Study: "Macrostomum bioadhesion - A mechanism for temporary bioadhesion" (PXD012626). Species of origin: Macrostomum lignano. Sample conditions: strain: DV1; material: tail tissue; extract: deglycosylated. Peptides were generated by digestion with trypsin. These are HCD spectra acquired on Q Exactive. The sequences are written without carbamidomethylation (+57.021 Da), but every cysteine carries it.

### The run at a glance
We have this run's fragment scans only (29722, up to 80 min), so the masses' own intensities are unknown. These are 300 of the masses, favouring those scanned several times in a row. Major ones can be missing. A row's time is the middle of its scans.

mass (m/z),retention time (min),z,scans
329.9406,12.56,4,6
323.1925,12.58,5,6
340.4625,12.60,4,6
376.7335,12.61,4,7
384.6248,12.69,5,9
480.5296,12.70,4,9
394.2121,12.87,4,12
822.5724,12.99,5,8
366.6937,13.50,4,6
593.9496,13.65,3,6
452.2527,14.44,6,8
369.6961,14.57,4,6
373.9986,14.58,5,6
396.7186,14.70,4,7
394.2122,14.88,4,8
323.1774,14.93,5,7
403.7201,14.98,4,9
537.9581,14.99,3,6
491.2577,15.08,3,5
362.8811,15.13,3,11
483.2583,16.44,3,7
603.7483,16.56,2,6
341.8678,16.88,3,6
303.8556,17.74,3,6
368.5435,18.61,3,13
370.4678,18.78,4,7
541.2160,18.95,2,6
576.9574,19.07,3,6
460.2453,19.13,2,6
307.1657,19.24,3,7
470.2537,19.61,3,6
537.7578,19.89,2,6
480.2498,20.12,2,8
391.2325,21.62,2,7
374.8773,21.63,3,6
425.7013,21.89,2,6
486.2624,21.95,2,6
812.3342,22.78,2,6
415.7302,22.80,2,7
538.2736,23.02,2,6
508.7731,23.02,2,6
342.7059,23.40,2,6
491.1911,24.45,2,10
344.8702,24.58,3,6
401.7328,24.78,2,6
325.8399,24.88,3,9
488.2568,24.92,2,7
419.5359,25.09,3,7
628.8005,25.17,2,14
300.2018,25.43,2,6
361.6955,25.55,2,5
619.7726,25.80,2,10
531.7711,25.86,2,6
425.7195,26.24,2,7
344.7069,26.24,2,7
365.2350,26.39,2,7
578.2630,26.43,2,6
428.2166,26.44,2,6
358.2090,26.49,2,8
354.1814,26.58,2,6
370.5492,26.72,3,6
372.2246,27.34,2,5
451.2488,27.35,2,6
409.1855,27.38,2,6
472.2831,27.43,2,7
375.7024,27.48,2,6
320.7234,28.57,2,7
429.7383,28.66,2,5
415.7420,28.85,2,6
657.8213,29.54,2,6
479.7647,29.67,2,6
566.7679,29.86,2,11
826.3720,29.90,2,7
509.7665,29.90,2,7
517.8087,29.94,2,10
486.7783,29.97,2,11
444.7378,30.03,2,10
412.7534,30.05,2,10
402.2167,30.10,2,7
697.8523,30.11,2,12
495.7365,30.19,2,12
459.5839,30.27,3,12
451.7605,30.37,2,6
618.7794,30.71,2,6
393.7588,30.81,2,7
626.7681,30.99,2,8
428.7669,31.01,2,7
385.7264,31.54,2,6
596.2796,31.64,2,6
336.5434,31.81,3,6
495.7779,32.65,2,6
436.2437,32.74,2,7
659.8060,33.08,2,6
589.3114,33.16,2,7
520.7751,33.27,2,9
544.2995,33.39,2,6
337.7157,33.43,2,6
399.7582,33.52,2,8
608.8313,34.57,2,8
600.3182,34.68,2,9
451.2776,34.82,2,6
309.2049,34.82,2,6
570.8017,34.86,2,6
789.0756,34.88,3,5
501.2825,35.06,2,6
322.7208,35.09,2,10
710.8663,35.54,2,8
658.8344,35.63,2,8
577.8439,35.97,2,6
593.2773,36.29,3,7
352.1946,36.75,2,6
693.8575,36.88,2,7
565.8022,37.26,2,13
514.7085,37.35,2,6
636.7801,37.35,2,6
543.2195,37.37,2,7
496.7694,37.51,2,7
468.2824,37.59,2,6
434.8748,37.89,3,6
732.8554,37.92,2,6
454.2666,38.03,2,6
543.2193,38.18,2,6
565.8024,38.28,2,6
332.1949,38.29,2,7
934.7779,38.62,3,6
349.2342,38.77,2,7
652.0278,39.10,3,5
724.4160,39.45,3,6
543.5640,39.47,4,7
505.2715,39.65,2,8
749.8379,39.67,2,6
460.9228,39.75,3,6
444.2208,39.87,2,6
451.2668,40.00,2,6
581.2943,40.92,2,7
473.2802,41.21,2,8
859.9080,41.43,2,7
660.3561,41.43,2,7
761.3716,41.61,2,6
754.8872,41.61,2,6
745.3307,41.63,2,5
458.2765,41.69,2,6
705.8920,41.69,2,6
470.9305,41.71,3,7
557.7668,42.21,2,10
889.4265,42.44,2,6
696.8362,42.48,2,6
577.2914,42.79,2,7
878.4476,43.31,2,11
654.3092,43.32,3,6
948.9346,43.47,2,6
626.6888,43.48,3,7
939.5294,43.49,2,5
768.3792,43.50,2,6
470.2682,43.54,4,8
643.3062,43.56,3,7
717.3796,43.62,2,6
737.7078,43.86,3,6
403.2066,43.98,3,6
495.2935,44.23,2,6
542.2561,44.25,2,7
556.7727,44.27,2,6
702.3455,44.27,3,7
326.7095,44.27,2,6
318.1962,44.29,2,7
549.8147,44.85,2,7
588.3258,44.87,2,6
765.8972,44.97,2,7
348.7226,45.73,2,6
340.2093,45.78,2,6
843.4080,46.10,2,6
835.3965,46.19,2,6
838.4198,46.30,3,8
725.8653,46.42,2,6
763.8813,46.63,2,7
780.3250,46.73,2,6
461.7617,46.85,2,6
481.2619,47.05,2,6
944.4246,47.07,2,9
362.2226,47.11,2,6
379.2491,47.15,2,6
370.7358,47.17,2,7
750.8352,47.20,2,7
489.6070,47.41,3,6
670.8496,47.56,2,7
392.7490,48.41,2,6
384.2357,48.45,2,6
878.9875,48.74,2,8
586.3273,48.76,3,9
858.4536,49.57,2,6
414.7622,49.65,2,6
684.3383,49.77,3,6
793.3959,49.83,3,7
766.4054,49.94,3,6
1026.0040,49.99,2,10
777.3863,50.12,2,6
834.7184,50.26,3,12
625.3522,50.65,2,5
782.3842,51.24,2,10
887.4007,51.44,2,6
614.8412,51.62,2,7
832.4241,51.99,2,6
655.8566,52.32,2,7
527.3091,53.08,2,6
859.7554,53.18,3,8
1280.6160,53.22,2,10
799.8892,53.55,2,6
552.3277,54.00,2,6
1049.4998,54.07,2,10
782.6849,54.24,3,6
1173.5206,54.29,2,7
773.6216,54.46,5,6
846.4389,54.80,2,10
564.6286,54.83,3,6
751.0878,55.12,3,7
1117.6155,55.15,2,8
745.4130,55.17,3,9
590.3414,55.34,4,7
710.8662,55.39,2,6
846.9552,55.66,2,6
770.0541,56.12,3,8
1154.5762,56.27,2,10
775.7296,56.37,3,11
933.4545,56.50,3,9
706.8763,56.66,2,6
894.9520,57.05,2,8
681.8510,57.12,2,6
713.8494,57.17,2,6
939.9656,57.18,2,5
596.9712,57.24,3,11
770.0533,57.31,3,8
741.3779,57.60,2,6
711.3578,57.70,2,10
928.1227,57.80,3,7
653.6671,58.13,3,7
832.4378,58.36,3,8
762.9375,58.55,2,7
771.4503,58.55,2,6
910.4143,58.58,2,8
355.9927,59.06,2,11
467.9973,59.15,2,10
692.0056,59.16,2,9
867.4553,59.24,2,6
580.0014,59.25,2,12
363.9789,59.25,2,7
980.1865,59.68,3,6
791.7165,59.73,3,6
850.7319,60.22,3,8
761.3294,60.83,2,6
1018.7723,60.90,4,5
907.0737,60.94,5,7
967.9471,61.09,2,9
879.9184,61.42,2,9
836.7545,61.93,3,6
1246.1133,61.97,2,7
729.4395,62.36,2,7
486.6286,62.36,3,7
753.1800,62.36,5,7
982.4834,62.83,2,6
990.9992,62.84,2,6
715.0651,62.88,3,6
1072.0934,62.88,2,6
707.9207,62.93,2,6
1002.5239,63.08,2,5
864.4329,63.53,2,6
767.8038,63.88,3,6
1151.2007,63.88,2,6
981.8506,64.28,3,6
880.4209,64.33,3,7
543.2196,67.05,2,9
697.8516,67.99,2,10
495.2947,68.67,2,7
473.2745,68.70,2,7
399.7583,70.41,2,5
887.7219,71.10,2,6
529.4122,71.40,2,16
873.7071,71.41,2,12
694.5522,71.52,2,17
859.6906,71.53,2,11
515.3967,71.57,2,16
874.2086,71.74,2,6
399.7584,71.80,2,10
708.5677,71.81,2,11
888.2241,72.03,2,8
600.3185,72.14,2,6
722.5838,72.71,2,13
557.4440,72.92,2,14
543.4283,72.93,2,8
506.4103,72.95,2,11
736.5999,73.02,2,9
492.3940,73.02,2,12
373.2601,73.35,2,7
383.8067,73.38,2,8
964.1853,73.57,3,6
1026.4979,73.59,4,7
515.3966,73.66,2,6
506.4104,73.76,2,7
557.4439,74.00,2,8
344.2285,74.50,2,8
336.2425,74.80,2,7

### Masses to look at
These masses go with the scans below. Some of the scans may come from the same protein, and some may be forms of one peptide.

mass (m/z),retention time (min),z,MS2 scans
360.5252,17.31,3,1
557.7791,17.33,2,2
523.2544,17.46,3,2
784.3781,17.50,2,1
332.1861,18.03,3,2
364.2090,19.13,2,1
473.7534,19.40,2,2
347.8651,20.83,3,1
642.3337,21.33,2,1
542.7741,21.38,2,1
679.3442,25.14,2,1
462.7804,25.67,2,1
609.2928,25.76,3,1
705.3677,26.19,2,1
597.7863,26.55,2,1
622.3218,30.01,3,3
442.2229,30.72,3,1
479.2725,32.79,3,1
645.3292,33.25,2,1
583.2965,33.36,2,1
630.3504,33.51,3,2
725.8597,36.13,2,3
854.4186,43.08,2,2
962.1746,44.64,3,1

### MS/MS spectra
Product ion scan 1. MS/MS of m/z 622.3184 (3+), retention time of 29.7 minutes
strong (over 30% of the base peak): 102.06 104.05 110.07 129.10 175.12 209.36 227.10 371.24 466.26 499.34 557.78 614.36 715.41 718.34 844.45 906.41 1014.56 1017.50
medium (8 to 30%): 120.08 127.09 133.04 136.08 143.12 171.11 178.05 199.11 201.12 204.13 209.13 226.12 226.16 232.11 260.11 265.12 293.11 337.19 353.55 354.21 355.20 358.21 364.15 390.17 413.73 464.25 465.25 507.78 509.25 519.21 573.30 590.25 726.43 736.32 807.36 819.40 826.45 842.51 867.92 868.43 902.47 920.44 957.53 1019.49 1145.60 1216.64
Sequences that fit:
  KPEYEAMGLETDKPVR at M+2 (prob. 0.99)
Source protein: non-specific serine/threonine protein kinase (BOX15_Mlig034205g3, A0A267EX76)
Peak annotations: 102.06 (E immonium), 104.05 (M immonium), 136.08 (Y immonium), 143.12 (int. GL-CO), 171.11 (int. GL), 175.12 (y1), 199.11 (int. PE-CO), 209.13 (b2-NH3), 226.16 (b2), 227.10 (int. PE), 260.11 (int. AMG), 265.12 (int. EY-CO), 293.11 (int. EY), 337.19 (b3-H2O), 354.21 (y3-NH3), 355.20 (b3), 358.21 (y6²⁺), 364.15 (int. YEA), 371.24 (y3), 390.17 (int. PEY), 413.73 (y7-H2O²⁺), 499.34 (y4), 507.78 (y9²⁺), 519.21 (int. PEYE), 573.30 (y10²⁺), 590.25 (int. PEYEA), 614.36 (y5), 715.41 (y6), 718.34 (b6), 819.40 (y14²⁺), 826.45 (y7-H2O), 844.45 (y7), 867.92 (y15²⁺), 868.43 (y15²⁺ M+1), 906.41 (b8), 957.53 (y8), 1014.56 (y9), 1019.49 (b9), 1145.60 (y10), 1216.64 (y11)

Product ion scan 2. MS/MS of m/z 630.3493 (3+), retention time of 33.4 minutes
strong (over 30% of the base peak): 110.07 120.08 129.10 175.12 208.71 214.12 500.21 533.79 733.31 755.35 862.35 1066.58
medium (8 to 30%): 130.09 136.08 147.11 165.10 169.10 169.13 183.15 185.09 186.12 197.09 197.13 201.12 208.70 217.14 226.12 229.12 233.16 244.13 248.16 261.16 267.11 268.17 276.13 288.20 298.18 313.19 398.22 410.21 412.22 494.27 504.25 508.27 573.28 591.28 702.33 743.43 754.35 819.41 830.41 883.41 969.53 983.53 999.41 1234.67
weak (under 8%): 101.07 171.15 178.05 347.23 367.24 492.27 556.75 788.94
Sequences that fit:
  VNVVDKPAPPEGPLEVTK (prob. 0.99)
Source protein: non-specific serine/threonine protein kinase (BOX15_Mlig034205g3, A0A267EX76)
Peak annotations: 129.10 (y1-H2O), 130.09 (y1-NH3), 147.11 (y1), 186.12 (a2), 197.09 (b2-NH3), 214.12 (b2), 248.16 (y2), 268.17 (int. GPL), 313.19 (b3), 347.23 (y3), 412.22 (int. DKPA), 533.79 (y10²⁺), 743.43 (y7), 788.94 (y15²⁺), 969.53 (y9), 1066.58 (y10), 1234.67 (y12)

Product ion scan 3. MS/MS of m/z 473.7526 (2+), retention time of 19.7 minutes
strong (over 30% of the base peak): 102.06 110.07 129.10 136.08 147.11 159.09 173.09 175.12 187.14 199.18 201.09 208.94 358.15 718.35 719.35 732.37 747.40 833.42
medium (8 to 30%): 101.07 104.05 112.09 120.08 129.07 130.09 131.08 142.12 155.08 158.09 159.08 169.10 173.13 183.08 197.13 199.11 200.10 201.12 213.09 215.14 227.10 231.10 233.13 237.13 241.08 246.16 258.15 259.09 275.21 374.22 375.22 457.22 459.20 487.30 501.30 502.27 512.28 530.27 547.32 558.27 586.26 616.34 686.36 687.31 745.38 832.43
Sequences that fit:
  ITGYHVEK (prob. 0.80)
Source protein: non-specific serine/threonine protein kinase (BOX15_Mlig034205g3, A0A267EX76), if the peptide is right
Peak annotations: 102.06 (E immonium), 110.07 (H immonium), 129.10 (y1-H2O), 130.09 (y1-NH3), 136.08 (Y immonium), 147.11 (y1), 187.14 (a2), 197.13 (b2-H2O), 215.14 (b2), 258.15 (y2-H2O), 358.15 (int. GYH), 375.22 (y3), 457.22 (int. GYHV), 459.20 (int. TGYH), 512.28 (y4), 732.37 (y6), 833.42 (y7)

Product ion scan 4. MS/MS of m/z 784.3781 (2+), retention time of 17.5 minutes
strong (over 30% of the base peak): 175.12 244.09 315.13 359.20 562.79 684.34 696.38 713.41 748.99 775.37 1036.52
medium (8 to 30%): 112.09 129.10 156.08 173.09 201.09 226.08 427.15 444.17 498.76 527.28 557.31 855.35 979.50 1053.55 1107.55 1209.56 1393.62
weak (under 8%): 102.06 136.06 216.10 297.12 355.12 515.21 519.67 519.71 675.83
Sequences that fit:
  AENEAGPGEPTRPSR (prob. 0.99)
Source protein: non-specific serine/threonine protein kinase (BOX15_Mlig034205g3, A0A267EX76)
Peak annotations: 102.06 (E immonium), 112.09 (R-NH3 immonium), 173.09 (a2), 175.12 (y1), 201.09 (b2), 216.10 (int. EN-CO), 226.08 (int. EN-H2O), 244.09 (int. EN), 297.12 (b3-H2O), 315.13 (b3), 359.20 (y3), 427.15 (b4-NH3), 444.17 (b4), 498.76 (y9²⁺), 515.21 (b5), 527.28 (y10²⁺), 562.79 (y11²⁺), 675.83 (y13-NH3²⁺), 684.34 (y13²⁺), 696.38 (y6-NH3), 713.41 (y6), 775.37 (prec-H2O²⁺), 855.35 (b9), 979.50 (y9-NH3), 1036.52 (y10-NH3), 1053.55 (y10), 1107.55 (y11-NH3), 1209.56 (b12), 1393.62 (b14)

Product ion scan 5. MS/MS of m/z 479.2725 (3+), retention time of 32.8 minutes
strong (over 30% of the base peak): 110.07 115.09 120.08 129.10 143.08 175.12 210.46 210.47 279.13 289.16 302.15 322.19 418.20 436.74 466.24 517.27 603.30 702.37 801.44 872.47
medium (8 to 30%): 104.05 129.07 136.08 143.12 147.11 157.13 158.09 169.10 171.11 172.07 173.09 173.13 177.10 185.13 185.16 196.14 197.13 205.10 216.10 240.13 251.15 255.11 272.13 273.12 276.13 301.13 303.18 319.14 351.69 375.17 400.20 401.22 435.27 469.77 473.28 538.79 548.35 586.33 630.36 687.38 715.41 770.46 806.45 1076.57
Sequences that fit:
  LAHIINSGLVENR (prob. 0.99)
Source protein: non-specific serine/threonine protein kinase (BOX15_Mlig034205g3, A0A267EX76)
Peak annotations: 110.07 (H immonium), 157.13 (a2), 158.09 (y1-NH3), 175.12 (y1), 185.13 (b2), 272.13 (y2-NH3), 289.16 (y2), 322.19 (b3), 400.20 (y3-H2O), 418.20 (y3), 435.27 (b4), 517.27 (y4), 548.35 (b5), 630.36 (y5), 687.38 (y6), 806.45 (b8)

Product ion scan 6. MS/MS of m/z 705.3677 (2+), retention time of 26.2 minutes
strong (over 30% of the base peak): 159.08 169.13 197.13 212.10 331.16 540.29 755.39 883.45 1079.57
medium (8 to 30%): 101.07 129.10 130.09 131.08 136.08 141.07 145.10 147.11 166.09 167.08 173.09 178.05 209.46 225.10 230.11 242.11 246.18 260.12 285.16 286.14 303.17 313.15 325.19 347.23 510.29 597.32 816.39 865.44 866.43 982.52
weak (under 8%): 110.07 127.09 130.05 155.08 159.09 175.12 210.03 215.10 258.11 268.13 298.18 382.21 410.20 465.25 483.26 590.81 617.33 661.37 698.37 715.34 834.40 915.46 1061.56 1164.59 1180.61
Sequences that fit:
  ASATPVQGTSYTVK (prob. 0.99)
Source protein: non-specific serine/threonine protein kinase (BOX15_Mlig034205g3, A0A267EX76)
Peak annotations: 101.07 (Q immonium), 129.10 (y1-H2O), 130.09 (y1-NH3), 131.08 (a2), 136.08 (Y immonium), 141.07 (b2-H2O), 145.10 (int. AT-CO), 147.11 (y1), 155.08 (int. AT-H2O), 159.08 (b2), 169.13 (int. PV-CO), 173.09 (int. AT), 197.13 (int. PV), 212.10 (b3-H2O), 230.11 (b3), 242.11 (int. SAT-H2O), 246.18 (y2), 260.12 (int. SAT), 285.16 (int. VQG), 298.18 (int. TPV), 303.17 (a4), 313.15 (b4-H2O), 325.19 (int. PVQ), 331.16 (b4), 347.23 (y3), 382.21 (int. PVQG), 410.20 (b5-H2O), 483.26 (int. PVQGT), 510.29 (y4), 540.29 (y10²⁺), 590.81 (y11²⁺), 597.32 (y5), 617.33 (y12-H2O²⁺), 698.37 (y6), 755.39 (y7), 865.44 (y8-H2O), 866.43 (y8-NH3), 883.45 (y8), 982.52 (y9), 1061.56 (y10-H2O), 1079.57 (y10), 1180.61 (y11)

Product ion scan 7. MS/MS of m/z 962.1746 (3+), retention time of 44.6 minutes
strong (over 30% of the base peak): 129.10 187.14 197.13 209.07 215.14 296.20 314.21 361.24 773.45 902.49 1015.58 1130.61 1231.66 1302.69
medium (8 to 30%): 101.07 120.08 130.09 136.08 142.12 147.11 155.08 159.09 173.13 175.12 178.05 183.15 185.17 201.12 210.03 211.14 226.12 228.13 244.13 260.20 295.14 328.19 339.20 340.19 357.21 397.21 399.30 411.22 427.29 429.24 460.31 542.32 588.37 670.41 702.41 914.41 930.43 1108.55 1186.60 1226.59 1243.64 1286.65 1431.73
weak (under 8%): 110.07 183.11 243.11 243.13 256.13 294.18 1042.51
Sequences that fit:
  ITVLDKPGTCTGPLEATDIEANQVTLK (prob. 0.99)
Source protein: non-specific serine/threonine protein kinase (BOX15_Mlig034205g3, A0A267EX76)
Peak annotations: 101.07 (Q immonium), 129.10 (y1-H2O), 130.09 (y1-NH3), 147.11 (y1), 155.08 (int. PG), 173.13 (int. TV-CO), 183.11 (int. TV-H2O), 183.15 (int. PL-CO), 187.14 (a2), 197.13 (b2-H2O), 201.12 (int. TV), 211.14 (int. PL), 215.14 (b2), 228.13 (int. QV), 243.11 (int. NQ), 243.13 (int. LE), 244.13 (int. DK), 256.13 (int. PGT), 260.20 (y2), 296.20 (b3-H2O), 314.21 (b3), 328.19 (int. VLD), 340.19 (int. PLE), 357.21 (int. LDK), 361.24 (y3), 397.21 (int. GPLE), 399.30 (a4), 411.22 (int. PLEA), 427.29 (b4), 429.24 (int. TVLD), 460.31 (y4), 542.32 (b5), 588.37 (y5), 670.41 (b6), 702.41 (y6), 773.45 (y7), 902.49 (y8), 1015.58 (y9), 1130.61 (y10), 1186.60 (b11), 1231.66 (y11), 1243.64 (b12), 1302.69 (y12), 1431.73 (y13)

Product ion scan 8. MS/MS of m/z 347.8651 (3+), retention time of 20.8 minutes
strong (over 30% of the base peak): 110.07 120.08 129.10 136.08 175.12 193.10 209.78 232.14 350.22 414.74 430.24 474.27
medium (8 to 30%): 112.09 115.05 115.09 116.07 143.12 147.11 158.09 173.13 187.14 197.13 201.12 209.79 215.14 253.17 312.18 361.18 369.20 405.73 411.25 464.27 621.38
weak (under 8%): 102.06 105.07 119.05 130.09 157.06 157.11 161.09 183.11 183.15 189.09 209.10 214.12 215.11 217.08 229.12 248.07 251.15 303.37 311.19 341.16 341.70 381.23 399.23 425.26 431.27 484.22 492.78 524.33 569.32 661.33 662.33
Sequences that fit:
  GGVEIRPSAR (prob. 0.99)
Source protein: non-specific serine/threonine protein kinase (BOX15_Mlig034205g3, A0A267EX76)
Peak annotations: 102.06 (E immonium), 112.09 (R-NH3 immonium), 115.05 (b2), 157.11 (y1-H2O), 158.09 (y1-NH3), 175.12 (y1), 214.12 (b3), 341.70 (y6-NH3²⁺), 350.22 (y6²⁺), 381.23 (int. EIR-H2O), 399.23 (int. EIR), 405.73 (y7-H2O²⁺), 414.74 (y7²⁺), 430.24 (y4), 464.27 (y8²⁺), 492.78 (y9²⁺), 569.32 (y5-NH3)

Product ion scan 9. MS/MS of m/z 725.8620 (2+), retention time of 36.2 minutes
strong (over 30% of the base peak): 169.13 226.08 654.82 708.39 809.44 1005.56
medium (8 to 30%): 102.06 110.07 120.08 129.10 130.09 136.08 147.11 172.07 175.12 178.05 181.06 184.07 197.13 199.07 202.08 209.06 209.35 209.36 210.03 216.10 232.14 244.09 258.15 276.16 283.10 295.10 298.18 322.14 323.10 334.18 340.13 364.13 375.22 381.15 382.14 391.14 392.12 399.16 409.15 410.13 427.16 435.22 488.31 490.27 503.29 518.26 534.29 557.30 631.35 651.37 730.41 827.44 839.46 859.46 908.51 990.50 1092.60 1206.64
Sequences that fit:
  ENGGSPVTGYLVEK at M+1 (prob. 0.90)
Source protein: non-specific serine/threonine protein kinase (BOX15_Mlig034205g3, A0A267EX76)
Peak annotations: 102.06 (a1), 129.10 (y1-H2O), 130.09 (y1-NH3), 136.08 (Y immonium), 147.11 (y1), 169.13 (int. PV-CO), 172.07 (int. NG), 184.07 (int. GGS-H2O), 197.13 (int. PV), 202.08 (int. GGS), 216.10 (a2), 226.08 (b2-H2O), 244.09 (b2), 258.15 (y2-H2O), 276.16 (y2), 283.10 (b3-H2O), 298.18 (int. PVT), 322.14 (int. TGY), 334.18 (int. GYL), 340.13 (b4-H2O), 375.22 (y3), 427.16 (b5-H2O), 435.22 (int. TGYL), 488.31 (y4), 503.29 (y9²⁺), 518.26 (int. PVTGY), 631.35 (int. PVTGYL), 651.37 (y5), 708.39 (y6), 809.44 (y7), 908.51 (y8), 1005.56 (y9), 1092.60 (y10), 1206.64 (y12)

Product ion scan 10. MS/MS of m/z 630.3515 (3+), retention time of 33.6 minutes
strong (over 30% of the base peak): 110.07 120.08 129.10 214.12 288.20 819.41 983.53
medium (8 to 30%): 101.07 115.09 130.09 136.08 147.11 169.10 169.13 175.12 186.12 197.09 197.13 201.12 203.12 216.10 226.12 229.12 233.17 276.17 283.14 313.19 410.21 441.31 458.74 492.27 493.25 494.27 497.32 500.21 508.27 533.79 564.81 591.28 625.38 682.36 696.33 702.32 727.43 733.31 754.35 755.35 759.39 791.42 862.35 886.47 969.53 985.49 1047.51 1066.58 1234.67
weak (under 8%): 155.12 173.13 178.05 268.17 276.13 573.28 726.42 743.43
Same precursor as scan 2 and at about the same time. The peaks in common include that scan's b2, b3, y1, y7, y9, y10, y10²⁺ and y12.
Sequences that fit:
  VNVVDKPAPPEGPLEVTK (prob. 0.90)
Source protein: non-specific serine/threonine protein kinase (BOX15_Mlig034205g3, A0A267EX76)
Peak annotations: 129.10 (y1-H2O), 130.09 (y1-NH3), 147.11 (y1), 186.12 (a2), 197.09 (b2-NH3), 214.12 (b2), 313.19 (b3), 533.79 (y10²⁺), 564.81 (b11-H2O²⁺), 743.43 (y7), 969.53 (y9), 1066.58 (y10), 1234.67 (y12)

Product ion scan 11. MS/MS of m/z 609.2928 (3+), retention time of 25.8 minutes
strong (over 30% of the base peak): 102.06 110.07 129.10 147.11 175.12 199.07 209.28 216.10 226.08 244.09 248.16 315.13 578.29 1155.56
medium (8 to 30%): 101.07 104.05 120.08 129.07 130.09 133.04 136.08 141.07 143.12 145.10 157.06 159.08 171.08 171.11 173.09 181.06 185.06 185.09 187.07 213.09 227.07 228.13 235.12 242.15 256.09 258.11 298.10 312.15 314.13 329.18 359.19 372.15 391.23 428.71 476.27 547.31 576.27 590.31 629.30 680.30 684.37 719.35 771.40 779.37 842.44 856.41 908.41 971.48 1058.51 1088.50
Sequences that fit:
  NEAGLGEPSEASHAVETK (prob. 0.99)
Source protein: non-specific serine/threonine protein kinase (BOX15_Mlig034205g3, A0A267EX76)
Peak annotations: 101.07 (int. AG-CO), 102.06 (E immonium), 110.07 (H immonium), 129.07 (int. AG), 129.10 (y1-H2O), 130.09 (y1-NH3), 141.07 (int. AS-H2O), 143.12 (int. GL-CO), 147.11 (y1), 159.08 (int. AS), 171.11 (int. GL), 185.09 (int. PS), 187.07 (int. GE), 216.10 (a2), 226.08 (b2-H2O), 227.07 (b2-NH3), 228.13 (int. GLG), 242.15 (int. AGL), 244.09 (b2), 248.16 (y2), 258.11 (int. EAG), 298.10 (b3-NH3), 314.13 (int. EPS), 315.13 (b3), 359.19 (y3-H2O), 372.15 (b4), 476.27 (y4), 547.31 (y5), 578.29 (y11²⁺), 684.37 (y6), 719.35 (y14-NH3²⁺), 771.40 (y7), 842.44 (y8), 856.41 (y17²⁺), 971.48 (y9), 1058.51 (y10), 1155.56 (y11)

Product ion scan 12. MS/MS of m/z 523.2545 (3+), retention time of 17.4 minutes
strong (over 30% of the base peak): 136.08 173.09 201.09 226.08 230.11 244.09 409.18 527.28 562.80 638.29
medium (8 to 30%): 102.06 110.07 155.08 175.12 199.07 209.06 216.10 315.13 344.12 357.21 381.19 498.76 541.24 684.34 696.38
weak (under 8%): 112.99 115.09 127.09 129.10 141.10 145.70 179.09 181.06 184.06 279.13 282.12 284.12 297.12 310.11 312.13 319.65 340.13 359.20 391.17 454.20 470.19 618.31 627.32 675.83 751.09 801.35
The same neutral mass as scan 4, at another charge and at about the same time. Shared peaks include that scan's b2, b3, y1, y3, y9²⁺, y10²⁺, y11²⁺ and y13²⁺.
Sequences that fit:
  AENEAGPGEPTRPSR (prob. 0.99)
Source protein: non-specific serine/threonine protein kinase (BOX15_Mlig034205g3, A0A267EX76)
Peak annotations: 102.06 (E immonium), 173.09 (a2), 175.12 (y1), 201.09 (b2), 284.12 (int. PGE), 297.12 (b3-H2O), 315.13 (b3), 357.21 (y6²⁺), 359.20 (y3), 498.76 (y9²⁺), 527.28 (y10²⁺), 562.80 (y11²⁺), 618.31 (y12-H2O²⁺), 627.32 (y12²⁺), 675.83 (y13-NH3²⁺), 684.34 (y13²⁺), 696.38 (y6-NH3)

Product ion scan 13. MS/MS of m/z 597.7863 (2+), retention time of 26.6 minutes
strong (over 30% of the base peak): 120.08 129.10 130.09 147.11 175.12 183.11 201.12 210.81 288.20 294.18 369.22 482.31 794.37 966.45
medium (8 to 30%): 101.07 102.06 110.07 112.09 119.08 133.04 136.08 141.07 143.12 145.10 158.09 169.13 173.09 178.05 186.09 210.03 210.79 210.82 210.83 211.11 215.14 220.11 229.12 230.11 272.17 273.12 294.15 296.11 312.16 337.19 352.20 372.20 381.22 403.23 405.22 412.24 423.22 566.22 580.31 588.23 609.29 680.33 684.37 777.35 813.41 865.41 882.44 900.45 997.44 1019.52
Sequences that fit:
  EVTANAGEEFK (prob. 0.99)
Source protein: non-specific serine/threonine protein kinase (BOX15_Mlig034205g3, A0A267EX76)
Peak annotations: 102.06 (a1), 120.08 (F immonium), 129.10 (y1-H2O), 130.09 (y1-NH3), 147.11 (y1), 201.12 (a2), 211.11 (b2-H2O), 229.12 (b2), 294.18 (y2), 312.16 (b3-H2O), 405.22 (y3-H2O), 423.22 (y3), 609.29 (y5), 680.33 (y6), 777.35 (y7-NH3), 794.37 (y7), 865.41 (y8), 966.45 (y9)

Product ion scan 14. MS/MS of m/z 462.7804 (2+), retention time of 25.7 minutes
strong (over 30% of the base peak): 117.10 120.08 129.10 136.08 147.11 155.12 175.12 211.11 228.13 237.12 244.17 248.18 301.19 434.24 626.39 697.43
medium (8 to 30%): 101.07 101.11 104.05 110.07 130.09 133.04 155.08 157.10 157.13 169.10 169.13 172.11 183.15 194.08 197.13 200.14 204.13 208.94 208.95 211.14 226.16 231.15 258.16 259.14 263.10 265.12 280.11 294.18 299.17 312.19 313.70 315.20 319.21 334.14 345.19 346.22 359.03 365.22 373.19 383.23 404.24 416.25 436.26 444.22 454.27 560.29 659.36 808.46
Sequences that fit:
  VQAPLTAPK (prob. 0.99)
Source protein: non-specific serine/threonine protein kinase (BOX15_Mlig034205g3, A0A267EX76)
Peak annotations: 101.07 (Q immonium), 101.11 (K immonium), 129.10 (y1-H2O), 130.09 (y1-NH3), 147.11 (y1), 200.14 (a2), 211.11 (b2-NH3), 226.16 (y2-H2O), 228.13 (b2), 244.17 (y2), 294.18 (int. PLT-H2O), 299.17 (b3), 312.19 (int. PLT), 313.70 (y6²⁺), 315.20 (y3), 383.23 (int. APLT), 404.24 (y8-H2O²⁺), 416.25 (y4), 454.27 (prec-NH3²⁺), 626.39 (y6), 697.43 (y7), 808.46 (y8-NH3)

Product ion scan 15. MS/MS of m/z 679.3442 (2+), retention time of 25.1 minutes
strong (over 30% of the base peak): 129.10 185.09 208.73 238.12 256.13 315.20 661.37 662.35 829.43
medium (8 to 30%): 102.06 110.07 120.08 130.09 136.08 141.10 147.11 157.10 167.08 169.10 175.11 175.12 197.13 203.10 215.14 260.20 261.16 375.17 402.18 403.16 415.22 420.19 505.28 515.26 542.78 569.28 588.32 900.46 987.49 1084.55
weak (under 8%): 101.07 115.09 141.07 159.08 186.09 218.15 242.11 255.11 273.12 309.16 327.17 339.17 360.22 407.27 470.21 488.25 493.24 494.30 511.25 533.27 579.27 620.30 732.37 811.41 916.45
Sequences that fit:
  TTAPSAPGSPMVNK (prob. 0.99)
Source protein: non-specific serine/threonine protein kinase (BOX15_Mlig034205g3, A0A267EX76)
Peak annotations: 129.10 (y1-H2O), 130.09 (y1-NH3), 141.07 (int. SA-H2O), 141.10 (int. AP-CO), 147.11 (y1), 159.08 (int. SA), 169.10 (int. AP), 175.11 (a2), 185.09 (b2-H2O), 203.10 (b2), 242.11 (int. PGS), 256.13 (b3-H2O), 261.16 (y2), 327.17 (int. APSA), 339.17 (int. PGSP), 360.22 (y3), 415.22 (y8²⁺), 470.21 (int. PGSPM), 511.25 (b6-H2O), 542.78 (y11²⁺), 569.28 (int. PGSPMV), 588.32 (y5), 620.30 (y13-NH3²⁺), 732.37 (y7), 811.41 (y8-H2O), 829.43 (y8), 900.46 (y9), 987.49 (y10), 1084.55 (y11)

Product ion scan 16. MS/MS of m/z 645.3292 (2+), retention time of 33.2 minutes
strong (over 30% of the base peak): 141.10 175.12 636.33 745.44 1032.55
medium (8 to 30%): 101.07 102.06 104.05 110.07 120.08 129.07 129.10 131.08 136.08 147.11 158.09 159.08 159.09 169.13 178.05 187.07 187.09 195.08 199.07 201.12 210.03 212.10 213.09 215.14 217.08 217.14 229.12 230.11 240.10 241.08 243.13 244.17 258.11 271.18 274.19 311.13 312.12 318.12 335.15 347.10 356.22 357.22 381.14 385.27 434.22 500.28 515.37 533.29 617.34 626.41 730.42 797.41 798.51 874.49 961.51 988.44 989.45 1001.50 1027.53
Sequences that fit:
  QEASEVLVVCR (prob. 0.99)
Source protein: non-specific serine/threonine protein kinase (BOX15_Mlig034205g3, A0A267EX76)
Peak annotations: 101.07 (a1), 102.06 (E immonium), 158.09 (y1-NH3), 175.12 (y1), 230.11 (a2), 240.10 (b2-H2O), 241.08 (b2-NH3), 258.11 (b2), 311.13 (b3-H2O), 312.12 (b3-NH3), 318.12 (y2-NH3), 335.15 (y2), 434.22 (y3), 533.29 (y4), 636.33 (prec-H2O²⁺), 745.44 (y6), 874.49 (y7), 961.51 (y8), 1032.55 (y9)

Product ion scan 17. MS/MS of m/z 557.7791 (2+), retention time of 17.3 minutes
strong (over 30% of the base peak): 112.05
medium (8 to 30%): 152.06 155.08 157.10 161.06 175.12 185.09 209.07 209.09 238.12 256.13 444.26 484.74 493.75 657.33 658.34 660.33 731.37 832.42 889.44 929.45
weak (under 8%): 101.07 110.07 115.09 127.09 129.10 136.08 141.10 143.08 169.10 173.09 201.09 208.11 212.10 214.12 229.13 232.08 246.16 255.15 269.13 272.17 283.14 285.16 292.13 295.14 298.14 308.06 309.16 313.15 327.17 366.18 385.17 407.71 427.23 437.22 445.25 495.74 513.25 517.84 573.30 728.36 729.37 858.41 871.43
Sequences that fit:
  AGPGTASEPTAR (prob. 0.99)
Source protein: non-specific serine/threonine protein kinase (BOX15_Mlig034205g3, A0A267EX76)
Peak annotations: 101.07 (a2), 175.12 (y1), 208.11 (b3-H2O), 212.10 (int. GPG), 229.13 (y2-NH3), 238.12 (int. PGT-H2O), 246.16 (y2), 255.15 (a4), 256.13 (int. PGT), 283.14 (b4), 313.15 (int. GPGT), 327.17 (int. PGTA), 366.18 (b5-H2O), 385.17 (int. ASEP), 407.71 (y8-H2O²⁺), 427.23 (y4-NH3), 437.22 (b6-H2O), 444.26 (y4), 484.74 (y10-H2O²⁺), 493.75 (y10²⁺), 513.25 (y11-H2O²⁺), 573.30 (y5), 660.33 (y6), 731.37 (y7), 832.42 (y8), 871.43 (y9-H2O), 889.44 (y9)

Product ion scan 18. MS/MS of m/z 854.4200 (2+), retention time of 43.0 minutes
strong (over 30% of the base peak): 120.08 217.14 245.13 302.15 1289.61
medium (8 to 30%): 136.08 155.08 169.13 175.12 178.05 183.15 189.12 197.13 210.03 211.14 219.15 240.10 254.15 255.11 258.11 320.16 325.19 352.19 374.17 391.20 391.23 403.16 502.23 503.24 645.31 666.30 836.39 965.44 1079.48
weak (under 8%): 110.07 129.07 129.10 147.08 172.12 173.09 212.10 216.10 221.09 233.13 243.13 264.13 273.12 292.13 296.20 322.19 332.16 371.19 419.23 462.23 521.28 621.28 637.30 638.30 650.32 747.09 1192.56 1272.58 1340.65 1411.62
Sequences that fit:
  ATFVPLNEGEEAQFR (prob. 0.99)
Source protein: non-specific serine/threonine protein kinase (BOX15_Mlig034205g3, A0A267EX76)
Peak annotations: 120.08 (F immonium), 155.08 (b2-H2O), 169.13 (int. VP-CO), 173.09 (b2), 175.12 (y1), 183.15 (int. PL-CO), 197.13 (int. VP), 211.14 (int. PL), 302.15 (b3-H2O), 320.16 (b3), 322.19 (y2), 325.19 (int. PLN), 391.23 (a4), 419.23 (b4), 521.28 (y4), 645.31 (y11²⁺), 650.32 (y5), 836.39 (y7), 965.44 (y8), 1079.48 (y9), 1192.56 (y10), 1272.58 (y11-NH3), 1289.61 (y11)

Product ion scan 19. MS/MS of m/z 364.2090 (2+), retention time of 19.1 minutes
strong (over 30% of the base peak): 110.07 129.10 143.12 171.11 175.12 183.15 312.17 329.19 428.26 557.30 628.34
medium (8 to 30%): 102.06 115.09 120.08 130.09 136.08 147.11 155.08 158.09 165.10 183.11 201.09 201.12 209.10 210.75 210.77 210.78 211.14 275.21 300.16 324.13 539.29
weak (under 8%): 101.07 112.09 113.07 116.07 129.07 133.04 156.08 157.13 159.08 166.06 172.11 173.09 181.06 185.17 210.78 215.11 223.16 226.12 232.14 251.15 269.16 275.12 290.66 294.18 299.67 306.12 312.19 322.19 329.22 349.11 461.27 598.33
Sequences that fit:
  VAEVPGR (prob. 0.99)
Source protein: non-specific serine/threonine protein kinase (BOX15_Mlig034205g3, A0A267EX76)
Peak annotations: 102.06 (E immonium), 112.09 (R-NH3 immonium), 143.12 (a2), 155.08 (int. PG), 158.09 (y1-NH3), 171.11 (b2), 173.09 (int. AE-CO), 175.12 (y1), 201.09 (int. AE), 215.11 (y2-NH3), 232.14 (y2), 300.16 (b3), 312.17 (y3-NH3), 329.19 (y3), 428.26 (y4), 539.29 (y5-H2O), 557.30 (y5), 628.34 (y6)

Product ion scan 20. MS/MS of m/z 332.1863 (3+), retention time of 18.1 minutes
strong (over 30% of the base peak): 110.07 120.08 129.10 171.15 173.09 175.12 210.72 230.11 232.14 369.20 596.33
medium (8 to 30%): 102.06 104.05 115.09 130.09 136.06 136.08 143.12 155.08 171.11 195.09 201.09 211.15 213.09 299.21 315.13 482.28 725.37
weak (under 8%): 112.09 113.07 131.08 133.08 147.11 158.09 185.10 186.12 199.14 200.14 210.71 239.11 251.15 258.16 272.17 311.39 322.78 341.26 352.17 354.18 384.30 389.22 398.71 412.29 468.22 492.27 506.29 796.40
Sequences that fit:
  VVAENLHGR (prob. 0.99)
Source protein: non-specific serine/threonine protein kinase (BOX15_Mlig034205g3, A0A267EX76)
Peak annotations: 102.06 (E immonium), 110.07 (H immonium), 112.09 (R-NH3 immonium), 143.12 (int. VA-CO), 158.09 (y1-NH3), 171.11 (int. VA), 171.15 (a2), 173.09 (int. AE-CO), 175.12 (y1), 185.10 (y3²⁺), 195.09 (int. HG), 199.14 (b2), 201.09 (int. AE), 232.14 (y2), 251.15 (int. LH), 315.13 (int. AEN), 352.17 (y3-NH3), 354.18 (y6-H2O²⁺), 369.20 (y3), 398.71 (y7²⁺), 482.28 (y4), 596.33 (y5), 725.37 (y6), 796.40 (y7)

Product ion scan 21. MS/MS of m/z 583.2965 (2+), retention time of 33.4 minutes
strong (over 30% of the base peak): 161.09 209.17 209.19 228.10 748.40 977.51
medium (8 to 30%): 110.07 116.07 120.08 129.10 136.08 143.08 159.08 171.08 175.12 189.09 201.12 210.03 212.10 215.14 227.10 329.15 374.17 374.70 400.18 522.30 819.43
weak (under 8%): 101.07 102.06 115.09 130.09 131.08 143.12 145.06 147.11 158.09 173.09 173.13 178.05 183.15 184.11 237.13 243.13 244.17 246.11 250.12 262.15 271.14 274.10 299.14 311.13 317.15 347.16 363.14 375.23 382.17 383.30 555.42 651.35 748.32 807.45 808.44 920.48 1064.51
Sequences that fit:
  TSGTAPEFLSR (prob. 0.99)
Source protein: non-specific serine/threonine protein kinase (BOX15_Mlig034205g3, A0A267EX76)
Peak annotations: 102.06 (E immonium), 120.08 (F immonium), 131.08 (int. GT-CO), 145.06 (int. SG), 158.09 (y1-NH3), 159.08 (int. GT), 161.09 (a2), 171.08 (b2-H2O), 173.09 (int. TA), 173.13 (int. LS-CO), 175.12 (y1), 189.09 (b2), 201.12 (int. LS), 227.10 (int. PE), 228.10 (b3-H2O), 246.11 (b3), 262.15 (y2), 317.15 (int. SGTA), 329.15 (b4-H2O), 347.16 (b4), 374.17 (int. PEF), 374.70 (y6²⁺), 375.23 (y3), 400.18 (b5-H2O), 522.30 (y4), 651.35 (y5), 748.40 (y6), 819.43 (y7), 920.48 (y8), 977.51 (y9)

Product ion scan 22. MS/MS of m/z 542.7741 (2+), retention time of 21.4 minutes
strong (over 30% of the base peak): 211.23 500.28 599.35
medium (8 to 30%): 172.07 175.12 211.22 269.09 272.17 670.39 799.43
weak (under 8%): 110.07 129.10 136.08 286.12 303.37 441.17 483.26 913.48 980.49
Sequences that fit:
  NGNEAVPVER (prob. 0.99)
Source protein: non-specific serine/threonine protein kinase (BOX15_Mlig034205g3, A0A267EX76)
Peak annotations: 172.07 (b2), 175.12 (y1), 269.09 (b3-NH3), 286.12 (b3), 483.26 (y4-NH3), 500.28 (y4), 599.35 (y5), 670.39 (y6), 799.43 (y7), 913.48 (y8)

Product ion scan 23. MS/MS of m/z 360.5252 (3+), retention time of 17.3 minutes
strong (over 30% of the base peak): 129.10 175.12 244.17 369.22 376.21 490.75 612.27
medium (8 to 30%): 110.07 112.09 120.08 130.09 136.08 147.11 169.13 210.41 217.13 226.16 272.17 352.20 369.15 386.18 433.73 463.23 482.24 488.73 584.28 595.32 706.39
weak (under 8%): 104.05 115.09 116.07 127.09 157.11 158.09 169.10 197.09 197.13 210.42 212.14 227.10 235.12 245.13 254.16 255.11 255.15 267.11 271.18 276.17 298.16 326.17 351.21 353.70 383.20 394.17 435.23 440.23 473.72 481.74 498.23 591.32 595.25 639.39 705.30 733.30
Sequences that fit:
  VNDRPEPPR (prob. 0.99)
Source protein: non-specific serine/threonine protein kinase (BOX15_Mlig034205g3, A0A267EX76)
Peak annotations: 112.09 (R-NH3 immonium), 157.11 (y1-H2O), 158.09 (y1-NH3), 175.12 (y1), 197.09 (b2-NH3), 254.16 (y2-H2O), 255.15 (y2-NH3), 272.17 (y2), 298.16 (y5²⁺), 351.21 (y3-H2O), 352.20 (y3-NH3), 369.22 (y3), 376.21 (y6²⁺), 383.20 (int. RPE), 386.18 (int. NDR), 433.73 (y7²⁺), 481.74 (y8-H2O²⁺), 482.24 (y8-NH3²⁺), 490.75 (y8²⁺), 498.23 (int. DRPE), 595.32 (y5)

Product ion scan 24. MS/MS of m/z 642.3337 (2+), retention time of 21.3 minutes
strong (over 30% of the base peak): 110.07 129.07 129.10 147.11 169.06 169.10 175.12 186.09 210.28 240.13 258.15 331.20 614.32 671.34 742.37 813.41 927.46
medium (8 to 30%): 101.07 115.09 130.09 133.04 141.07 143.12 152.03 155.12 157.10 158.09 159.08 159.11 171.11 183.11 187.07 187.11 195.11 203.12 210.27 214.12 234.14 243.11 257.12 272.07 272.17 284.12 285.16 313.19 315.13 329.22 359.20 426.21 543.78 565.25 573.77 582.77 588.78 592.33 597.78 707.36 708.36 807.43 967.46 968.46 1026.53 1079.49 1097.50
Sequences that fit:
  VSAVNAAGPGEPSK (prob. 0.99)
Source protein: non-specific serine/threonine protein kinase (BOX15_Mlig034205g3, A0A267EX76)
Peak annotations: 101.07 (int. AG-CO), 129.07 (int. AG), 129.10 (y1-H2O), 130.09 (y1-NH3), 141.07 (int. SA-H2O), 143.12 (int. AV-CO), 147.11 (y1), 158.09 (int. NA-CO), 159.08 (int. SA), 159.11 (a2), 169.06 (int. GE-H2O), 169.10 (b2-H2O), 171.11 (int. AV), 186.09 (int. NA), 187.07 (int. GE), 187.11 (b2), 214.12 (int. VN), 234.14 (y2), 240.13 (b3-H2O), 257.12 (int. NAA), 258.15 (b3), 284.12 (int. PGE), 285.16 (int. AVN), 313.19 (y3-H2O), 331.20 (y3), 614.32 (y6), 671.34 (y7), 742.37 (y8), 813.41 (y9), 927.46 (y10), 1026.53 (y11)

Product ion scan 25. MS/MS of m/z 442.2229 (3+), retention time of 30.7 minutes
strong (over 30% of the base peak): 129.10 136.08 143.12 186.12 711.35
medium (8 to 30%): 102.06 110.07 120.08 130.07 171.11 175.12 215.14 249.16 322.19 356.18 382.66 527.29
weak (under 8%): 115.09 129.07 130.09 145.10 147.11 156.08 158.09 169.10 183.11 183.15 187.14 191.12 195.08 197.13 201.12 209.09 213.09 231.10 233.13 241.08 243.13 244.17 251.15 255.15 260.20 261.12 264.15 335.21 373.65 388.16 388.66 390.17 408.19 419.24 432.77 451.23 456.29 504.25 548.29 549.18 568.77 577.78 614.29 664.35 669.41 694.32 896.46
Sequences that fit:
  GLEEGKPYEFR (prob. 0.99)
Source protein: non-specific serine/threonine protein kinase (BOX15_Mlig034205g3, A0A267EX76)
Peak annotations: 102.06 (E immonium), 120.08 (F immonium), 136.08 (Y immonium), 143.12 (a2), 158.09 (y1-NH3), 171.11 (b2), 175.12 (y1), 186.12 (int. GK), 215.14 (int. LE-CO), 233.13 (int. PY-CO), 243.13 (int. LE), 261.12 (int. PY), 322.19 (y2), 356.18 (y5²⁺), 390.17 (int. PYE), 451.23 (y3), 504.25 (y8-H2O²⁺), 568.77 (y9-H2O²⁺), 577.78 (y9²⁺), 614.29 (y4), 694.32 (y5-NH3), 711.35 (y5), 896.46 (y7)

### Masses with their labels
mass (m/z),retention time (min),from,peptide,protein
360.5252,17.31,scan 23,VNDRPEPPR,non-specific serine/threonine protein kinase (A0A267EX76)
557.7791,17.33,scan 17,AGPGTASEPTAR,non-specific serine/threonine protein kinase (A0A267EX76)
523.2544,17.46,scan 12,AENEAGPGEPTRPSR,non-specific serine/threonine protein kinase (A0A267EX76)
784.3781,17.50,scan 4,AENEAGPGEPTRPSR,non-specific serine/threonine protein kinase (A0A267EX76)
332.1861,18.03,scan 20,VVAENLHGR,non-specific serine/threonine protein kinase (A0A267EX76)
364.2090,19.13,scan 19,VAEVPGR,non-specific serine/threonine protein kinase (A0A267EX76)
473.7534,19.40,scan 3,ITGYHVEK (uncertain),"non-specific serine/threonine protein kinase (A0A267EX76), if the peptide is right"
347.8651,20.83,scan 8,GGVEIRPSAR,non-specific serine/threonine protein kinase (A0A267EX76)
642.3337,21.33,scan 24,VSAVNAAGPGEPSK,non-specific serine/threonine protein kinase (A0A267EX76)
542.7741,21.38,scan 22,NGNEAVPVER,non-specific serine/threonine protein kinase (A0A267EX76)
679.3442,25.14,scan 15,TTAPSAPGSPMVNK,non-specific serine/threonine protein kinase (A0A267EX76)
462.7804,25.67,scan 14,VQAPLTAPK,non-specific serine/threonine protein kinase (A0A267EX76)
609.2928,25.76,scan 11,NEAGLGEPSEASHAVETK,non-specific serine/threonine protein kinase (A0A267EX76)
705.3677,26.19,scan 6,ASATPVQGTSYTVK,non-specific serine/threonine protein kinase (A0A267EX76)
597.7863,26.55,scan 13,EVTANAGEEFK,non-specific serine/threonine protein kinase (A0A267EX76)
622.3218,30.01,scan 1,KPEYEAMGLETDKPVR at M+2,non-specific serine/threonine protein kinase (A0A267EX76)
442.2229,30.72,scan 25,GLEEGKPYEFR,non-specific serine/threonine protein kinase (A0A267EX76)
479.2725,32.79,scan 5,LAHIINSGLVENR,non-specific serine/threonine protein kinase (A0A267EX76)
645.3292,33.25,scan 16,QEASEVLVVCR,non-specific serine/threonine protein kinase (A0A267EX76)
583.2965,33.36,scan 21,TSGTAPEFLSR,non-specific serine/threonine protein kinase (A0A267EX76)
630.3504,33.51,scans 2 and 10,VNVVDKPAPPEGPLEVTK,non-specific serine/threonine protein kinase (A0A267EX76)
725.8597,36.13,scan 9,ENGGSPVTGYLVEK at M+1,non-specific serine/threonine protein kinase (A0A267EX76)
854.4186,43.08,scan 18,ATFVPLNEGEEAQFR,non-specific serine/threonine protein kinase (A0A267EX76)
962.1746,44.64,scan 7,ITVLDKPGTCTGPLEATDIEANQVTLK,non-specific serine/threonine protein kinase (A0A267EX76)

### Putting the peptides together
- Scans 1, 2, 4, 5, 6, 7, 8, 9, 10, 11, 12, 13, 14, 15, 16, 17, 18, 19, 20, 21, 22, 23, 24 and 25: 22 peptides of non-specific serine/threonine protein kinase (BOX15_Mlig034205g3, A0A267EX76). These scans cover residues 2290-2302, 2308-2321, 2392-2406, 2409-2423, 2529-2555, 2598-2608, 2661-2674, 2685-2698, 2716-2727, 2730-2738, 2747-2757, 2775-2784, 2789-2799, 2826-2843, 2888-2903, 2983-2989, 3012-3029, 3032-3045, 3135-3145, 3176-3185, 3716-3724 and 3796-3804 of its 3914 residues. Scan 3 may belong here too.